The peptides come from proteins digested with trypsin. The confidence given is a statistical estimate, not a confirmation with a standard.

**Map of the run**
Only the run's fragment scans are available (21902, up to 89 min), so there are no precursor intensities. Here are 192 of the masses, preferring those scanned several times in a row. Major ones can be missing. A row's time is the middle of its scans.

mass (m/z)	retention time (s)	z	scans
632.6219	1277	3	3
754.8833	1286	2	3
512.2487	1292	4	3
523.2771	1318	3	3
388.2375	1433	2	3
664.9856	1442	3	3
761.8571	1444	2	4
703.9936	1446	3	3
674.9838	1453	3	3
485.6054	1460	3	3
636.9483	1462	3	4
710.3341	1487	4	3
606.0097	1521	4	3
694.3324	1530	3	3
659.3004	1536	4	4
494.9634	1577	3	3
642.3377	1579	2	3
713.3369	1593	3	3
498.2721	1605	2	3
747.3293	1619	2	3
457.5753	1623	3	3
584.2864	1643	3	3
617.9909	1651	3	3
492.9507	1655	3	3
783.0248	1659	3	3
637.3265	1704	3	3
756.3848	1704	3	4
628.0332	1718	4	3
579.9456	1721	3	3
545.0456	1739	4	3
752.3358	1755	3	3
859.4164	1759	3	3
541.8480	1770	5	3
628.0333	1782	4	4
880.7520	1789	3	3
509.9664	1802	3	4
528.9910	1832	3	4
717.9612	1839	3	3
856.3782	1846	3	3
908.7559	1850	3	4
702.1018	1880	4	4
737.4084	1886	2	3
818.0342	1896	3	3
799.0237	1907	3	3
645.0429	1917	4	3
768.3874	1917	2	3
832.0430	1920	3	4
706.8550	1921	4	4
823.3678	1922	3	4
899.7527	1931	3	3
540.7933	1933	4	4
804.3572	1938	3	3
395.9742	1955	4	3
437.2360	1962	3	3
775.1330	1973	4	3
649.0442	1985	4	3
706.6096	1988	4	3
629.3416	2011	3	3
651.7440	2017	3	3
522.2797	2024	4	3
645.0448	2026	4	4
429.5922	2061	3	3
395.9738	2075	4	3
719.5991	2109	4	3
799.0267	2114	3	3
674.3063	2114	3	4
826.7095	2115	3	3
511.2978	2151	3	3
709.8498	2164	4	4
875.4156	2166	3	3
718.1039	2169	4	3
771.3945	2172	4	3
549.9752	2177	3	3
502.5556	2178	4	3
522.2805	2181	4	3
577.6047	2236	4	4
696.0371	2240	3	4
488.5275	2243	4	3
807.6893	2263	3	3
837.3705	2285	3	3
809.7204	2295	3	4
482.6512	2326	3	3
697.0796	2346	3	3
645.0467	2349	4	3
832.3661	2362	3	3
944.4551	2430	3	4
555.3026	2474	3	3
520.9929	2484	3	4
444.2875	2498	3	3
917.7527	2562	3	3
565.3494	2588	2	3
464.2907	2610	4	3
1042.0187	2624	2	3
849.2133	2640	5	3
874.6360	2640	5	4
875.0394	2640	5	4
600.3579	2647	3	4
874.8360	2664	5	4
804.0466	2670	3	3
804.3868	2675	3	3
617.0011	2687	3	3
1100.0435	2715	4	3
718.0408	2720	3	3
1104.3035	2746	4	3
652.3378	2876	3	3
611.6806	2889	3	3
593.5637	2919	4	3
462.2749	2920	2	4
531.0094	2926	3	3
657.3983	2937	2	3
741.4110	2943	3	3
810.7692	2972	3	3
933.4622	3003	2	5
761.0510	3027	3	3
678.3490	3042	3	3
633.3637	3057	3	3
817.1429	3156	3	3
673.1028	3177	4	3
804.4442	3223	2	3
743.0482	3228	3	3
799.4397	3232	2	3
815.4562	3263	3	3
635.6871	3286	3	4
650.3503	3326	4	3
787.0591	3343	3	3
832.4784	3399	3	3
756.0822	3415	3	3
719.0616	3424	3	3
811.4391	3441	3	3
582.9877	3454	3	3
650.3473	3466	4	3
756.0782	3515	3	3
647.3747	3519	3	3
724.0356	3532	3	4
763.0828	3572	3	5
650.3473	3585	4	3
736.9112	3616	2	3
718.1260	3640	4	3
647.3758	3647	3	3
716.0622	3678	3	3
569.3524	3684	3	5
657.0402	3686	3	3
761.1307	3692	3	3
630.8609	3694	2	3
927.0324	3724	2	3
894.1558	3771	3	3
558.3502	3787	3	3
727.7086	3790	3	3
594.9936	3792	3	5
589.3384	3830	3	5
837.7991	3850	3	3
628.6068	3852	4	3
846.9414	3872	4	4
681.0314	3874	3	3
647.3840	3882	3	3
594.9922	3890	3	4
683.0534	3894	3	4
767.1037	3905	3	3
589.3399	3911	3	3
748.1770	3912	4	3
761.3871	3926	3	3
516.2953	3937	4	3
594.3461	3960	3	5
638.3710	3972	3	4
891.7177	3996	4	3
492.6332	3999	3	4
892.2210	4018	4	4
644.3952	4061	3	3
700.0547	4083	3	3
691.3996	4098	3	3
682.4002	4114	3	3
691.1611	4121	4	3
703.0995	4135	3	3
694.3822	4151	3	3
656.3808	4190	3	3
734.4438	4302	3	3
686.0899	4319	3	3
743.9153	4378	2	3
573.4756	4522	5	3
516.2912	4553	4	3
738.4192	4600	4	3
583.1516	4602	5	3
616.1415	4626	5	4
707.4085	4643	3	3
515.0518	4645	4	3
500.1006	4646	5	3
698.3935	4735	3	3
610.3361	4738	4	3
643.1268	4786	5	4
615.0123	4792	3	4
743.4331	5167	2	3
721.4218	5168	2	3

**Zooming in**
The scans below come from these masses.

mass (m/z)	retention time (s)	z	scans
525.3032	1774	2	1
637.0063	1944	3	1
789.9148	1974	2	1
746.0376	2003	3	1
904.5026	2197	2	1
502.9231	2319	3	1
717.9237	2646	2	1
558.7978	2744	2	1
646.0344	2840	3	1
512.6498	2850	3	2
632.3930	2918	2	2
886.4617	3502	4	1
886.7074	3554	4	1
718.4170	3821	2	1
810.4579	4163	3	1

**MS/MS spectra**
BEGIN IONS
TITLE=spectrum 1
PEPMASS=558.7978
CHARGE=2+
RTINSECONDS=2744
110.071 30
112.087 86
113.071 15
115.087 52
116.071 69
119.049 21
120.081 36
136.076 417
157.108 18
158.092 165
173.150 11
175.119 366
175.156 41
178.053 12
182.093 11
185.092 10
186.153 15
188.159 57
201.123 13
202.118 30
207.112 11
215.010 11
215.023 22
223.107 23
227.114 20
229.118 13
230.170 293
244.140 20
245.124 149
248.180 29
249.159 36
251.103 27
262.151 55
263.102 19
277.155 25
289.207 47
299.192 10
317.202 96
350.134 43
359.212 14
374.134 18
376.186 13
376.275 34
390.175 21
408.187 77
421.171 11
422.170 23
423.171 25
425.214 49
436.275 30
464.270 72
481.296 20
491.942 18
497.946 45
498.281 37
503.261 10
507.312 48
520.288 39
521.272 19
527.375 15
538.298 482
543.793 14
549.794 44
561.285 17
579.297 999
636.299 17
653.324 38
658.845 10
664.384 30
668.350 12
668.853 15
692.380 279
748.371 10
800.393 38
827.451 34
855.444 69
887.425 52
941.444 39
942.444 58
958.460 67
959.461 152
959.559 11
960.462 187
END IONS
First choice: [TMT6plex]-SFDIYSR
Confidence: secure
Fragment ions: 579.297 b3, 538.298 y4, 136.076 Y immonium, 175.119 y1, 230.170 intact tag, 692.380 b4, 158.092 y1-NH3, 245.124 y2-NH3, 317.202 b1, 112.087 R-NH3 immonium, 408.187 y3-NH3, 464.270 b2, 855.444 b5, 262.151 y2, 425.214 y3, 289.207 a1, 549.794 prec-H2O++, 520.288 y4-H2O, 653.324 y5, 800.393 y6, 120.081 F immonium, 249.159 internal-IY-CO, 827.451 a5, 436.275 a2, 664.384 a4, 251.103 internal-YS, 277.155 internal-IY, 223.107 internal-YS-CO, 244.140 y2-H2O, 521.272 y4-NH3, 263.102 internal-FD, 157.108 y1-H2O, 561.285 b3-H2O, 636.299 y5-NH3, 201.123 internal-DI-CO, 229.118 internal-DI, 376.186 internal-FDI

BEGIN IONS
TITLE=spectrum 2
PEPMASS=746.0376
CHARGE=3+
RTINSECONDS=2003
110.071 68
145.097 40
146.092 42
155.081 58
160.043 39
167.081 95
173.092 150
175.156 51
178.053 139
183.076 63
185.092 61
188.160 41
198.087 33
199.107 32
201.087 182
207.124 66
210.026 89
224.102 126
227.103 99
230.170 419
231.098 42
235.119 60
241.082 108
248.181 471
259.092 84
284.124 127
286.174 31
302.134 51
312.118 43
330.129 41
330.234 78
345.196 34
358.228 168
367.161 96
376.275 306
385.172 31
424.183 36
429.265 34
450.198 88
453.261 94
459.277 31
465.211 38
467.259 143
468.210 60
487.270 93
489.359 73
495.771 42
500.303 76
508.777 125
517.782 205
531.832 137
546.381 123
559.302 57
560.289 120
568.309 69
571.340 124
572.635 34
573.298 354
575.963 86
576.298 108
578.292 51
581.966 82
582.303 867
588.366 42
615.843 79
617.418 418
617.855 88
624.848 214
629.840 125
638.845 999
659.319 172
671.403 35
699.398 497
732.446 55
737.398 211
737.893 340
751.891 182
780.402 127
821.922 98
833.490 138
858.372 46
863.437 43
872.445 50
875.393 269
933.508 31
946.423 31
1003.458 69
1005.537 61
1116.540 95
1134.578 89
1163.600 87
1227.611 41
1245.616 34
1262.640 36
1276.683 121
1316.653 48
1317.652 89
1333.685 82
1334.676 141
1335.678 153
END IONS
First choice: unidentified

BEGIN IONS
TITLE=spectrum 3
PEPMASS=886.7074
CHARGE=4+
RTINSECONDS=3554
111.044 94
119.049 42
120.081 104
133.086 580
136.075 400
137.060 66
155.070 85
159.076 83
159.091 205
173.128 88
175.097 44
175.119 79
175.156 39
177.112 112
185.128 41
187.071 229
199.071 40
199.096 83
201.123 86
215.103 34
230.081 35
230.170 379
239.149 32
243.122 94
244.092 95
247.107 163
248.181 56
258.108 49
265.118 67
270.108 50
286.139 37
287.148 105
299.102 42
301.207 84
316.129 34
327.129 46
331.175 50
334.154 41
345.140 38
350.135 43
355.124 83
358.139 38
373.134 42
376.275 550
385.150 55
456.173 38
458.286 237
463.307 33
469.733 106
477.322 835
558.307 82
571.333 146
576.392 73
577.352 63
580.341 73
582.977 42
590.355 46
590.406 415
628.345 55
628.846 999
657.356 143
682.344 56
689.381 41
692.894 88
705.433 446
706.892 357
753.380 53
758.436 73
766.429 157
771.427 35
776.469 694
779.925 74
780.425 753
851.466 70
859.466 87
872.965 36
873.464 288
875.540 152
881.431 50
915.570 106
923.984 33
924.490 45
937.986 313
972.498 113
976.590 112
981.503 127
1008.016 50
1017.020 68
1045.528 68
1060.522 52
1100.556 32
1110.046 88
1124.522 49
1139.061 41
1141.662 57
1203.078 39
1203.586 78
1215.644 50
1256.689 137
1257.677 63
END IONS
First choice: [TMT6plex]-AAGEK[TMT6plex]PEN[Deamidated]GVFWESAGEGEYTVADITK[TMT6plex]
Confidence: secure
Fragment ions: 628.846 b8++, 477.322 y2, 780.425 b11++, 776.469 y5, 376.275 y1, 705.433 y4, 590.406 y3, 136.075 Y immonium, 230.170 intact tag, 706.892 b10++, 937.986 b13++, 873.464 b12++, 458.286 b5++, 187.071 internal-GE, 159.091 W immonium, 247.107 internal-YT-H2O, 875.540 y6, 571.333 b7++, 657.356 b9++, 1256.689 b8, 981.503 b14++, 972.498 b14-H2O++, 976.590 y7, 915.570 b5, 120.081 F immonium, 244.092 internal-GEG, 1110.046 b17++, 173.128 internal-TV-CO, 201.123 internal-TV, 301.207 b1, 159.076 internal-SA, 558.307 b4, 1203.586 b19++ iso1, 1045.528 b16++, 1017.020 b15++, 265.118 internal-YT, 1141.662 b7, 1008.016 b15-H2O++, 258.108 internal-AGE, 350.135 internal-GEY, 373.134 internal-GEGE, 334.154 internal-FW, 1203.078 b19++, 345.140 internal-ESAG, 286.139 internal-VAD, 771.427 b11-H2O++, 316.129 internal-WE

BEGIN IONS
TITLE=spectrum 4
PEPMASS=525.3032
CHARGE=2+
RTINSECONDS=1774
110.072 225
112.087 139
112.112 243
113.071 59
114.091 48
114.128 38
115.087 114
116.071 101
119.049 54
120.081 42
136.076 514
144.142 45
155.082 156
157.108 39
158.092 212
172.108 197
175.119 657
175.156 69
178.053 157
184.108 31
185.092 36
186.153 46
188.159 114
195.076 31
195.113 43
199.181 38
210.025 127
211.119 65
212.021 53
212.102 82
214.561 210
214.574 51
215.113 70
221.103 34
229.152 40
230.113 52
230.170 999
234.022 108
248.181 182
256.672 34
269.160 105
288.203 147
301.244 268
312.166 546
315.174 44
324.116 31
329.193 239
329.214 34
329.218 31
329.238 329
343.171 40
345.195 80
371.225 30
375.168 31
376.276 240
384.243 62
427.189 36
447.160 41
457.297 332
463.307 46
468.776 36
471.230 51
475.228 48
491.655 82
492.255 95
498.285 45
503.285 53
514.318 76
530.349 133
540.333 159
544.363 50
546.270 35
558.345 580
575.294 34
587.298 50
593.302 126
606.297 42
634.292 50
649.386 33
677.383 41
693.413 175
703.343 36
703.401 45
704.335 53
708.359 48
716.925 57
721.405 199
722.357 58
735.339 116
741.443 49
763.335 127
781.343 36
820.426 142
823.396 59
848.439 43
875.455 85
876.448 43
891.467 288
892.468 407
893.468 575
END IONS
First choice: [TMT6plex]-VQTYPGR
Confidence: probable
Fragment ions: 230.170 intact tag, 175.119 y1, 558.345 b3, 312.166 y3-NH3, 136.076 Y immonium, 457.297 b2, 329.238 b1, 301.244 a1, 329.193 y3, 158.092 y1-NH3, 721.405 b4, 693.413 a4, 540.333 b3-H2O, 112.087 R-NH3 immonium, 530.349 a3, 593.302 y5, 492.255 y4, 215.113 y2-NH3, 704.335 y6-NH3, 475.228 y4-NH3, 703.401 b4-H2O, 157.108 y1-H2O, 575.294 y5-H2O

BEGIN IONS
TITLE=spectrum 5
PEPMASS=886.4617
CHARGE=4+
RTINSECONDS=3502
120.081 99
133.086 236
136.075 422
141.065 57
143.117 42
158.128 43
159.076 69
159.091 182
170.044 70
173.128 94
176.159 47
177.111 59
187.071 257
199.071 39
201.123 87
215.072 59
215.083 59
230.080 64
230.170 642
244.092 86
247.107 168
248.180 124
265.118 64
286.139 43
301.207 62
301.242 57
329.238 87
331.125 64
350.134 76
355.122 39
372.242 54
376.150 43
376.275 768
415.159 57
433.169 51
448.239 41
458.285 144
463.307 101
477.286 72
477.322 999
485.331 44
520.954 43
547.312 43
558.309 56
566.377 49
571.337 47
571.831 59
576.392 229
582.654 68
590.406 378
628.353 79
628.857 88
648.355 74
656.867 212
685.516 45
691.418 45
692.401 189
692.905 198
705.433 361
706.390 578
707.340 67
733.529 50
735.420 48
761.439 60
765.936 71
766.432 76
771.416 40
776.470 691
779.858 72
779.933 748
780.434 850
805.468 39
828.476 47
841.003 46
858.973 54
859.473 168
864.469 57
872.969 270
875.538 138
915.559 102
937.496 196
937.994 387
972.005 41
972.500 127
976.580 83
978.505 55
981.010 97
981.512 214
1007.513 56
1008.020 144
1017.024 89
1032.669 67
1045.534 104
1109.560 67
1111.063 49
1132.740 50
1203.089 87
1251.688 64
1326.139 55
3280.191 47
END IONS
Compared with scan 3, this peptide measures about 0.98 Da lighter. Recurring here: scan 3's b7++, y1, y2, y3, y4, y5, y6 and y7. Moved by the same mass, divided by the ion's charge: that scan's b8++ to 628.353, b9++ to 656.867, b11++ to 779.933, b12++ to 872.969, b13++ to 937.496.
First choice: [TMT6plex]-AAGEK[TMT6plex]PENGVFWESAGEGEYTVADITK[TMT6plex]
Confidence: secure
Fragment ions: 477.322 y2, 780.434 b11++ iso1, 376.275 y1, 779.933 b11++, 776.470 y5, 230.170 intact tag, 136.075 Y immonium, 937.994 b13++ iso1, 590.406 y3, 705.433 y4, 872.969 b12++, 187.071 internal-GE, 981.512 b14++ iso1, 656.867 b9++, 937.496 b13++, 159.091 W immonium, 247.107 internal-YT-H2O, 458.285 b5++, 1008.020 b15-NH3++, 875.538 y6, 972.500 b14-NH3++, 915.559 b5, 120.081 F immonium, 981.010 b14++, 173.128 internal-TV-CO, 628.857 b8++ iso1, 201.123 internal-TV, 244.092 internal-EN, 976.580 y7, 628.353 b8++, 350.134 internal-GEY, 648.355 b9-NH3++, 159.076 internal-SA, 1109.560 b17++, 265.118 internal-YT, 301.207 b1, 141.065 internal-SA-H2O, 558.309 b4, 1326.139 b21-NH3++, 372.242 b2, 571.337 b7++, 286.139 internal-VAD, 972.005 b14-H2O++, 771.416 b11-NH3++

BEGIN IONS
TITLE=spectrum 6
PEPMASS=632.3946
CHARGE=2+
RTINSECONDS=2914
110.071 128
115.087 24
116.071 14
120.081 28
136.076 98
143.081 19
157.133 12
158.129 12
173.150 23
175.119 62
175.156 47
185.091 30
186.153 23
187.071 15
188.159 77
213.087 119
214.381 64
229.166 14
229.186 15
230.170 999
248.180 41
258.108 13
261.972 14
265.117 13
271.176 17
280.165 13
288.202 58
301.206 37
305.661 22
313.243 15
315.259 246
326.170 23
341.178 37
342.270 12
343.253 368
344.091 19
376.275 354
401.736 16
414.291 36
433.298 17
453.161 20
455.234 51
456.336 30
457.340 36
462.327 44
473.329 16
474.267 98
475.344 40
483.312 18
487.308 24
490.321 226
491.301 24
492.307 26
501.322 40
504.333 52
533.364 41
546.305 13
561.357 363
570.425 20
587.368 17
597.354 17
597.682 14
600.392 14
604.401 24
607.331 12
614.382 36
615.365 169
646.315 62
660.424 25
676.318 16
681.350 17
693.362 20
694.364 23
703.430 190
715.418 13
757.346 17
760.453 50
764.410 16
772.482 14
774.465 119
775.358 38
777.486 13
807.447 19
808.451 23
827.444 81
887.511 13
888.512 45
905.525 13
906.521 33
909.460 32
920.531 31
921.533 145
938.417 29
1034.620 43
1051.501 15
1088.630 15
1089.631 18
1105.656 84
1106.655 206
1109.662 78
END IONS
First choice: [TMT6plex]-LFAAAGQK[TMT6plex]
Confidence: secure
Fragment ions: 230.170 intact tag, 343.253 b1, 561.357 b3, 376.275 y1, 315.259 a1, 490.321 b2, 703.430 b5, 615.365 y4-NH3, 921.533 y7, 774.465 y6, 504.333 y2, 760.453 b6, 888.512 b7, 462.327 a2, 533.364 a3, 614.382 b4-H2O, 120.081 F immonium, 115.087 internal-AA-CO, 487.308 y2-NH3, 143.081 internal-AA

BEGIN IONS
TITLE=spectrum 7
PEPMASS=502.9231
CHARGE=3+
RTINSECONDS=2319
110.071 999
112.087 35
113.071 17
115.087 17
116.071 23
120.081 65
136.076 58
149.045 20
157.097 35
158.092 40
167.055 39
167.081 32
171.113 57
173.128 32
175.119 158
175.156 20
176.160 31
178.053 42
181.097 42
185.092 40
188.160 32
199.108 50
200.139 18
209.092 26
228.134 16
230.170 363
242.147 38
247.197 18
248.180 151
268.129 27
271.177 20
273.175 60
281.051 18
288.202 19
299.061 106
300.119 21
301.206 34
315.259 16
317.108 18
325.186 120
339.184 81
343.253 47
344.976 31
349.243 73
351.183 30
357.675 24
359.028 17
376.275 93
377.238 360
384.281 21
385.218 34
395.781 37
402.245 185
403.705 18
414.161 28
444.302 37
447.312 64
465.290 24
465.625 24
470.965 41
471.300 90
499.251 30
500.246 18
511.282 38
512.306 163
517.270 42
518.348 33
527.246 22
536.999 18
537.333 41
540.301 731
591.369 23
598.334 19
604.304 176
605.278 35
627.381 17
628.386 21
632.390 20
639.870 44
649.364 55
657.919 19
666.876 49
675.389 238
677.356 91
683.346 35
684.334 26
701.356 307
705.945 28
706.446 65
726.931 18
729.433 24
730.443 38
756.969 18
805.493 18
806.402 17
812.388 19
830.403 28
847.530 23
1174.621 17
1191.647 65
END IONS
First choice: [TMT6plex]-FYHEPSDNLR
Confidence: secure
Fragment ions: 110.071 H immonium, 540.301 b2, 230.170 intact tag, 377.238 b1, 701.356 y6, 402.245 y3, 604.304 y5, 512.306 a2, 175.119 y1, 677.356 b3, 339.184 b3++, 349.243 a1, 120.081 F immonium, 136.076 Y immonium, 649.364 a3, 517.270 y4, 185.092 internal-PS, 158.092 y1-NH3, 157.097 internal-PS-CO, 683.346 y6-H2O, 112.087 R-NH3 immonium, 385.218 y3-NH3, 167.081 internal-PS-H2O, 351.183 y6++, 414.161 internal-PSDN, 830.403 y7, 684.334 y6-NH3, 527.246 internal-PSDNL, 300.119 internal-PSD, 271.177 y2-NH3, 288.202 y2, 812.388 y7-H2O, 403.705 b4++, 500.246 y4-NH3, 200.139 internal-NL-CO, 317.108 internal-SDN, 806.402 b4, 228.134 internal-NL

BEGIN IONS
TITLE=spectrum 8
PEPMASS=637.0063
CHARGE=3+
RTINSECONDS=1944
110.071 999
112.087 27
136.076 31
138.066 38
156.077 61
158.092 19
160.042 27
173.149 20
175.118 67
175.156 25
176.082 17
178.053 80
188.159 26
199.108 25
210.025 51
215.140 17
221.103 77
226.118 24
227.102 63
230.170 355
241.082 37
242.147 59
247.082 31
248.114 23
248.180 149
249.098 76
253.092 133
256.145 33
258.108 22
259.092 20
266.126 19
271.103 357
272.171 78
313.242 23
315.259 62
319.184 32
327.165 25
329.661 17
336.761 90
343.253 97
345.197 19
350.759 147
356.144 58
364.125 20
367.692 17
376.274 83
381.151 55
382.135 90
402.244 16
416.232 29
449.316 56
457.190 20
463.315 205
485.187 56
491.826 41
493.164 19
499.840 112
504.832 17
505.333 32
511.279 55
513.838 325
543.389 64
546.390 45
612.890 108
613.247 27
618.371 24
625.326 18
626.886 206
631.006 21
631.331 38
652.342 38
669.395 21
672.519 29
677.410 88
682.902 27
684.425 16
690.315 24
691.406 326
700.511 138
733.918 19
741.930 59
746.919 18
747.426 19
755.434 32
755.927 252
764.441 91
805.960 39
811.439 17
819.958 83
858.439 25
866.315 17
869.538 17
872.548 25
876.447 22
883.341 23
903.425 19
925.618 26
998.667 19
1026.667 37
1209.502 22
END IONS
First choice: [TMT6plex]-LK[TMT6plex]PQTPEEEQHD
Confidence: secure
Fragment ions: 110.071 H immonium, 271.103 y2, 230.170 intact tag, 691.406 b8++, 513.838 b5++, 755.927 b9++, 626.886 b7++, 463.315 b4++, 350.759 b2++, 700.511 b2, 253.092 y2-H2O, 343.253 b1, 382.135 y3-NH3, 819.958 b10++, 227.102 internal-PE, 315.259 a1, 356.144 internal-PEE, 485.187 internal-PEEE, 381.151 y3-H2O, 631.331 prec-NH3+++, 241.082 internal-EE-H2O, 1026.667 b5, 672.519 a2, 613.247 internal-PEEEQ, 925.618 b4, 327.165 internal-PQT, 199.108 internal-TP, 226.118 internal-PQ, 618.371 b7-NH3++, 883.341 y7, 258.108 internal-EQ, 1209.502 y10, 631.006 prec-H2O+++, 259.092 internal-EE, 457.190 internal-TPEE, 266.126 internal-QH, 998.667 a5, 747.426 b9-H2O++ iso1, 746.919 b9-H2O++, 504.832 b5-H2O++, 811.439 b10-NH3++, 866.315 y7-NH3, 684.425 internal-K[TMT6plex]PQT

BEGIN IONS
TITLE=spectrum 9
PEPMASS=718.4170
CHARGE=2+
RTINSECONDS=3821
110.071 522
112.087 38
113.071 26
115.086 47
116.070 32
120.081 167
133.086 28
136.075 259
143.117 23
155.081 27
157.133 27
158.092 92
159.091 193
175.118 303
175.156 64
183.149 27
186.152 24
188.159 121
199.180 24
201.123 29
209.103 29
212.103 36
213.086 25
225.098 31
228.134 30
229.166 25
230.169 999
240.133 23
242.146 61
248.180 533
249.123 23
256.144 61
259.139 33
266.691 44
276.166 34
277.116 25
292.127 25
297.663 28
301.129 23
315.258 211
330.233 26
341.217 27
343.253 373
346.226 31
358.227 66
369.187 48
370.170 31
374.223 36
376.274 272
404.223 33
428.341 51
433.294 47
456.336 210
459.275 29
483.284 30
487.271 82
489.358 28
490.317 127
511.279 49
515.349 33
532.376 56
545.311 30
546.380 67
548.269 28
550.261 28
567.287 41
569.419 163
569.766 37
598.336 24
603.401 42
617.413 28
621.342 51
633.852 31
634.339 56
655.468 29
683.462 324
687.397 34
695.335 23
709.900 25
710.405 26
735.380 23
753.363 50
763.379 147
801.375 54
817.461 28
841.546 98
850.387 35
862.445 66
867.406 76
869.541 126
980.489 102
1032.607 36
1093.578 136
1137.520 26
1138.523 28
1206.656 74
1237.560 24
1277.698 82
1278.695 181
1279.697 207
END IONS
First choice: [TMT6plex]-LILNWYQTR
Confidence: secure
Fragment ions: 230.169 intact tag, 343.253 b1, 683.462 b4, 175.118 y1, 136.075 Y immonium, 315.258 a1, 456.336 b2, 159.091 W immonium, 569.419 b3, 1093.578 y8, 869.541 b5, 980.489 y7, 841.546 a5, 158.092 y1-NH3, 867.406 y6, 428.341 a2, 753.363 y5, 567.287 y4, 112.087 R-NH3 immonium, 1032.607 b6, 850.387 y6-NH3, 276.166 y2, 404.223 y3, 259.139 y2-NH3, 655.468 a4, 550.261 y4-NH3, 341.217 internal-ILN, 710.405 prec-NH3++ iso1, 709.900 prec-NH3++

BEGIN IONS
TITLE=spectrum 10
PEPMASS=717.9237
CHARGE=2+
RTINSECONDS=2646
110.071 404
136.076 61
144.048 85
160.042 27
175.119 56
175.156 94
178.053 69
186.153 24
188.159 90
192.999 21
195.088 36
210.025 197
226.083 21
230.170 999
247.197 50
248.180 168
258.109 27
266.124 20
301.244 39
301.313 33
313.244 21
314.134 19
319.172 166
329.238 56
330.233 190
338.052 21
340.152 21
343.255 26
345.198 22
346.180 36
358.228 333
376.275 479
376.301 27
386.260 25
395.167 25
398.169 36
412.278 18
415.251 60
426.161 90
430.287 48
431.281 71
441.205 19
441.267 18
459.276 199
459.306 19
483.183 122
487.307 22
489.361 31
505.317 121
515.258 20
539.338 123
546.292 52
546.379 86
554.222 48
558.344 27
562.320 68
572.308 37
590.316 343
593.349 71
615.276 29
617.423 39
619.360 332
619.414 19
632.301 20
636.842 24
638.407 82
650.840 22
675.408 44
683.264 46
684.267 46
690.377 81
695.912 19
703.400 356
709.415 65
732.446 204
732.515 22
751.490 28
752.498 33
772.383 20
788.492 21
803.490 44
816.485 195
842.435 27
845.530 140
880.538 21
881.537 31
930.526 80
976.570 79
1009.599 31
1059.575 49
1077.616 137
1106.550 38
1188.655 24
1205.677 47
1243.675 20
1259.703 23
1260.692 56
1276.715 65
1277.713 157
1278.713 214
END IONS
First choice: [TMT6plex]-QTMLINEK[TMT6plex]
Confidence: secure
Fragment ions: 230.170 intact tag, 376.275 y1, 703.400 b4, 590.316 b3, 358.228 b1, 619.360 y3, 732.446 y4, 459.276 b2, 816.485 b5, 330.233 a1, 845.530 y5, 1077.616 y7, 505.317 y2, 930.526 b6, 976.570 y6, 431.281 a2, 562.320 a3, 709.415 prec-NH3++, 1059.575 b7, 675.408 a4, 572.308 b3-H2O, 346.180 internal-TML, 487.307 y2-H2O, 788.492 a5, 441.267 b2-H2O

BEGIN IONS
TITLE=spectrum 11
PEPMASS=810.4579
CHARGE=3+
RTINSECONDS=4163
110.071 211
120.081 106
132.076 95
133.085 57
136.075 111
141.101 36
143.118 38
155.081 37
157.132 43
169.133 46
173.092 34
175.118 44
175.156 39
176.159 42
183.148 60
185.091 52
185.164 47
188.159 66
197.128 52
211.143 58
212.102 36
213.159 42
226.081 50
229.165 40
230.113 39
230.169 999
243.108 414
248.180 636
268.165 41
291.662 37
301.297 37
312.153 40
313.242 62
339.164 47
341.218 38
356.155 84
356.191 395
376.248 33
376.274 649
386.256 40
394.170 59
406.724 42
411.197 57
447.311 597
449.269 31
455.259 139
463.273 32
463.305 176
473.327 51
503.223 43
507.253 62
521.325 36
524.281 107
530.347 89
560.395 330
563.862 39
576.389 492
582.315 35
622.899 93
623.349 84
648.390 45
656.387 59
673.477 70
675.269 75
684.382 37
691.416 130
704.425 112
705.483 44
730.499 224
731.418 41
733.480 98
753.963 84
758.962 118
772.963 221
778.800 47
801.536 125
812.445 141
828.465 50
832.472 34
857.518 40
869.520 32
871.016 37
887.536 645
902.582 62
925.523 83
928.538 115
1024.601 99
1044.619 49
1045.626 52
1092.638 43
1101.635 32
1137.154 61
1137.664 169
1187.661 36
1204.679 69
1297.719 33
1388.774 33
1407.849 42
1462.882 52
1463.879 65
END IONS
First choice: NQLVVSVPSGNFGDLTAGLLAK[TMT6plex]
Confidence: probable
Fragment ions: 230.169 intact tag, 376.274 y1, 447.311 y2, 243.108 b2, 356.191 b3, 560.395 y3, 730.499 y5, 455.259 b4, 801.536 y6, 120.081 F immonium, 623.349 b6-H2O, 356.155 internal-PSGN, 673.477 y4, 902.582 y7, 226.081 b2-NH3, 339.164 b3-NH3, 503.223 internal-PSGNF, 230.113 internal-TAG, 341.218 internal-QLV, 212.102 internal-TAG-H2O

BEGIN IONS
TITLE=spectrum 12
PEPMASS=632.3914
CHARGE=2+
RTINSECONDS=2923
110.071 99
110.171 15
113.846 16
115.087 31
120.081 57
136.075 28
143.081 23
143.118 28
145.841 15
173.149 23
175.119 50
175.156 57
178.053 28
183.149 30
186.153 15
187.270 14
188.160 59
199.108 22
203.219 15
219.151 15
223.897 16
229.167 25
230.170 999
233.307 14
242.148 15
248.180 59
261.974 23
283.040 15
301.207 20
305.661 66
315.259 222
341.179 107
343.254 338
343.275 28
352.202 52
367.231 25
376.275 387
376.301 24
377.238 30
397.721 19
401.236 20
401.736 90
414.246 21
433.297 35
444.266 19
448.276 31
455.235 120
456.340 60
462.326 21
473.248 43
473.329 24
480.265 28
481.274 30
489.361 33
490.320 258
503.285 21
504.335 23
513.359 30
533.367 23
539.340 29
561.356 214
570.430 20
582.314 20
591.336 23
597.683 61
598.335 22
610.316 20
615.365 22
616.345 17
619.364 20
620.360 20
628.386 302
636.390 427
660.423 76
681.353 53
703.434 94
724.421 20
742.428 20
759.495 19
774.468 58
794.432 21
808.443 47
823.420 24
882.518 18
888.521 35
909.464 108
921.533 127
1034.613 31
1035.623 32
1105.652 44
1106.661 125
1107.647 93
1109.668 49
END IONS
Same precursor as scan 6 and at about the same time. The peaks in common include that scan's b2, b3, b5, b7, y1, y2, y6 and y7.
First choice: [TMT6plex]-LFAAAGQK[TMT6plex]
Confidence: favoured
Fragment ions: 230.170 intact tag, 376.275 y1, 343.254 b1, 490.320 b2, 315.259 a1, 561.356 b3, 921.533 y7, 703.434 b5, 774.468 y6, 120.081 F immonium, 888.521 b7, 504.335 y2, 533.367 a3, 615.365 y4-NH3, 462.326 a2

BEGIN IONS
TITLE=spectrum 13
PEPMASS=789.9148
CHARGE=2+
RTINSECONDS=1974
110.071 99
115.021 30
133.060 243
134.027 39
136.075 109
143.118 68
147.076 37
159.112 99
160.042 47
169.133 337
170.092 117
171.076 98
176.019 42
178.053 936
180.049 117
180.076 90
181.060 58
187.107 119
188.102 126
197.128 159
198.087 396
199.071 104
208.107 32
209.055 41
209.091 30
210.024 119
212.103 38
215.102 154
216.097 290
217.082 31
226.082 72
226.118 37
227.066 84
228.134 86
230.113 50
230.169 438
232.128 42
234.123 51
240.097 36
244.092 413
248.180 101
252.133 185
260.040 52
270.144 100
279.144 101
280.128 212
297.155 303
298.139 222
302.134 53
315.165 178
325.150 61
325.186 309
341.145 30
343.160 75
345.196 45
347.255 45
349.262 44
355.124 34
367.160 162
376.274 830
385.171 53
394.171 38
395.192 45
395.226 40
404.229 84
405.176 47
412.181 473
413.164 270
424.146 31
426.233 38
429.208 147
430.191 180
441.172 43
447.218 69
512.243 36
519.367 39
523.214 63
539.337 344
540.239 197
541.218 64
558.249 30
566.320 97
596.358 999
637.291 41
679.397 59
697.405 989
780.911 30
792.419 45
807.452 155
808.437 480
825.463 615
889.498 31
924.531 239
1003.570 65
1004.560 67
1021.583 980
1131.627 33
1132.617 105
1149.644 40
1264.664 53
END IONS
First choice: QSVDQPVQTGYK[TMT6plex]
Confidence: probable
Fragment ions: 596.358 y3, 697.405 y4, 1021.583 y7, 376.274 y1, 825.463 y5, 808.437 y5-NH3, 412.181 b4-H2O, 230.169 intact tag, 244.092 internal-DQ, 198.087 b2-H2O, 539.337 y2, 169.133 internal-PV-CO, 325.186 internal-QPV, 297.155 b3-H2O, 216.097 b2, 413.164 b4-NH3, 924.531 y6, 298.139 b3-NH3, 540.239 b5-H2O, 430.191 b4, 315.165 b3, 197.128 internal-PV, 807.452 y5-H2O, 215.102 internal-VD, 188.102 a2, 187.107 internal-SV, 136.075 Y immonium, 1132.617 y8-NH3, 199.071 b2-NH3, 159.112 internal-SV-CO, 566.320 y8-H2O++, 228.134 internal-VQ, 343.160 internal-VDQ, 1004.560 y7-NH3, 1003.570 y7-H2O, 541.218 b5-NH3, 679.397 y4-H2O, 302.134 internal-SVD, 1264.664 y9, 230.113 internal-QT, 637.291 b6-H2O, 1149.644 y8, 426.233 internal-PVQT, 212.103 internal-QT-H2O, 226.118 internal-QP, 1131.627 y8-H2O, 341.145 internal-DQP, 780.911 prec-H2O++, 558.249 b5

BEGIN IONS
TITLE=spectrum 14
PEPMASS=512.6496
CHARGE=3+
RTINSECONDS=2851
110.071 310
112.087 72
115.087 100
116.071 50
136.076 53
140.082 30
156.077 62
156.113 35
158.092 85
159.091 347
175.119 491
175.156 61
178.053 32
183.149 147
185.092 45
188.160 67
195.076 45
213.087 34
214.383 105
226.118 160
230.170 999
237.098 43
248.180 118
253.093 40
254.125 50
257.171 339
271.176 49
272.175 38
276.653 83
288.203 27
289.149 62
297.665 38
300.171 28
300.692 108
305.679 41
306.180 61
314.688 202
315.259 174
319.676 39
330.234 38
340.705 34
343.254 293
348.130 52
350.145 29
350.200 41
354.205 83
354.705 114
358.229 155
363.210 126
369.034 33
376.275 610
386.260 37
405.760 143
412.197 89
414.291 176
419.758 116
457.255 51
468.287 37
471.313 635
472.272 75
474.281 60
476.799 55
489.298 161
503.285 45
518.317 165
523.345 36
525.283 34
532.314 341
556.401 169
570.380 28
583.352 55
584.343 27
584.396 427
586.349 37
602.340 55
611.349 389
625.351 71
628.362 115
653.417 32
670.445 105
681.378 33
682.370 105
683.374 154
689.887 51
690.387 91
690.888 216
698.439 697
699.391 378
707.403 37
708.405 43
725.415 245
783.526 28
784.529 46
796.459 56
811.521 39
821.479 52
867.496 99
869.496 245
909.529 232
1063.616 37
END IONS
First choice: [TMT6plex]-IAGINIPDHK[TMT6plex]
Confidence: secure
Fragment ions: 230.170 intact tag, 698.439 b5, 471.313 b3, 376.275 y1, 584.396 b4, 257.171 y2++, 110.071 H immonium, 343.254 b1, 725.415 y4, 314.688 y3++, 414.291 b2, 315.259 a1, 556.401 a4, 363.210 y4++, 628.362 y3, 670.445 a5, 354.205 y4-H2O++, 821.479 y5-NH3, 305.679 y3-H2O++, 811.521 b6, 707.403 y4-H2O, 350.145 internal-PDH, 783.526 a6

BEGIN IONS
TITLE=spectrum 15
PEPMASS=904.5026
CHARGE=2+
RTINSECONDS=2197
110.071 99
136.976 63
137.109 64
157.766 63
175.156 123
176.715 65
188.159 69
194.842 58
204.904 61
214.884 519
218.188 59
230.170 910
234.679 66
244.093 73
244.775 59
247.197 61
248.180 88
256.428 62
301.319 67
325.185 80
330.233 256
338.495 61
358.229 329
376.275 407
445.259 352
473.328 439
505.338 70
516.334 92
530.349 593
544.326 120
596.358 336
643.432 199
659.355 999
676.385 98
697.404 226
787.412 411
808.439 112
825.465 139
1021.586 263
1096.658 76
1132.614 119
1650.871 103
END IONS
Compared with scan 13, the neutral mass is about 229.18 Da heavier. Shared peaks include scan 13's y1, y3, y4, y5 and y7. Moved by the same mass: scan 13's b4 to 659.355, b5 to 787.412.
First choice: [TMT6plex]-QSVDQPVQTGYK[TMT6plex]
Confidence: secure
Fragment ions: 659.355 b4, 230.170 intact tag, 787.412 b5, 376.275 y1, 445.259 b2, 596.358 y3, 358.229 b1, 1021.586 y7, 330.233 a1, 697.404 y4, 825.465 y5, 544.326 b3, 1132.614 y8-NH3, 808.439 y5-NH3, 516.334 a3, 325.185 internal-QPV, 244.093 internal-DQ

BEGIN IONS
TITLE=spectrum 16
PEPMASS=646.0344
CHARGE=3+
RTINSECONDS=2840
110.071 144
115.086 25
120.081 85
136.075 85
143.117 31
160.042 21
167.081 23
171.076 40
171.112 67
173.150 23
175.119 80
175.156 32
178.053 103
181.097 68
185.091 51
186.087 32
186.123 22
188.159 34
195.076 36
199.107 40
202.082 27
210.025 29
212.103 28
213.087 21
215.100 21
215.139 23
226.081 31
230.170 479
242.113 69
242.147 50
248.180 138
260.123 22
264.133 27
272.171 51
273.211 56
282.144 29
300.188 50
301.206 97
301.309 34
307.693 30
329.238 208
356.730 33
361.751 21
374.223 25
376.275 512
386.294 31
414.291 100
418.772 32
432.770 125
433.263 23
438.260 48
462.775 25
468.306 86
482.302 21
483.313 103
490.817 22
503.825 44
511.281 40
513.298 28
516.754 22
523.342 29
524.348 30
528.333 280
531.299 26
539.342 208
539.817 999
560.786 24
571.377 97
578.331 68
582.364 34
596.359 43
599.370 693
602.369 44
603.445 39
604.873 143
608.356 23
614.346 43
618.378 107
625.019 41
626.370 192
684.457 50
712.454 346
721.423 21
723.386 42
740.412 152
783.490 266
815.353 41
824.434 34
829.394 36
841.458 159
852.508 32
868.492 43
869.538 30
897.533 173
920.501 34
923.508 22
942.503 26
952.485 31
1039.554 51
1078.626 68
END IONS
First choice: [TMT6plex]-AINALANPTTNSYK[TMT6plex]
Confidence: secure
Fragment ions: 599.370 b4, 376.275 y1, 230.170 intact tag, 712.454 b5, 528.333 b3, 783.490 b6, 539.342 y2, 626.370 y3, 897.533 b7, 841.458 y5, 740.412 y4, 414.291 b2, 301.206 b1, 571.377 a4, 136.075 Y immonium, 181.097 internal-PT-H2O, 171.112 internal-PT-CO, 273.211 a1, 1039.554 y7, 684.457 a5, 723.386 y4-NH3, 511.281 y7-H2O++, 199.107 internal-PT, 824.434 y5-NH3, 186.087 internal-NA, 386.294 a2, 869.538 a7, 212.103 internal-NP, 202.082 internal-NS, 942.503 y6, 608.356 y3-H2O

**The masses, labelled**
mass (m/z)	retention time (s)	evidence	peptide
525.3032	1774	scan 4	[TMT6plex]-VQTYPGR
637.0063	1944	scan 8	[TMT6plex]-LK[TMT6plex]PQTPEEEQHD
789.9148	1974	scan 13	QSVDQPVQTGYK[TMT6plex]
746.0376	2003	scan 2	unassigned
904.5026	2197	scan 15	[TMT6plex]-QSVDQPVQTGYK[TMT6plex]
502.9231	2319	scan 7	[TMT6plex]-FYHEPSDNLR
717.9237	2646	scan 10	[TMT6plex]-QTMLINEK[TMT6plex]
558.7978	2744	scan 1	[TMT6plex]-SFDIYSR
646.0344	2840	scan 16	[TMT6plex]-AINALANPTTNSYK[TMT6plex]
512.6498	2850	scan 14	[TMT6plex]-IAGINIPDHK[TMT6plex]
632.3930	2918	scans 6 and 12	[TMT6plex]-LFAAAGQK[TMT6plex]
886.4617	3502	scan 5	[TMT6plex]-AAGEK[TMT6plex]PENGVFWESAGEGEYTVADITK[TMT6plex]
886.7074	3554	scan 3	[TMT6plex]-AAGEK[TMT6plex]PEN[Deamidated]GVFWESAGEGEYTVADITK[TMT6plex]
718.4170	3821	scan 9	[TMT6plex]-LILNWYQTR
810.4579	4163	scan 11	NQLVVSVPSGNFGDLTAGLLAK[TMT6plex]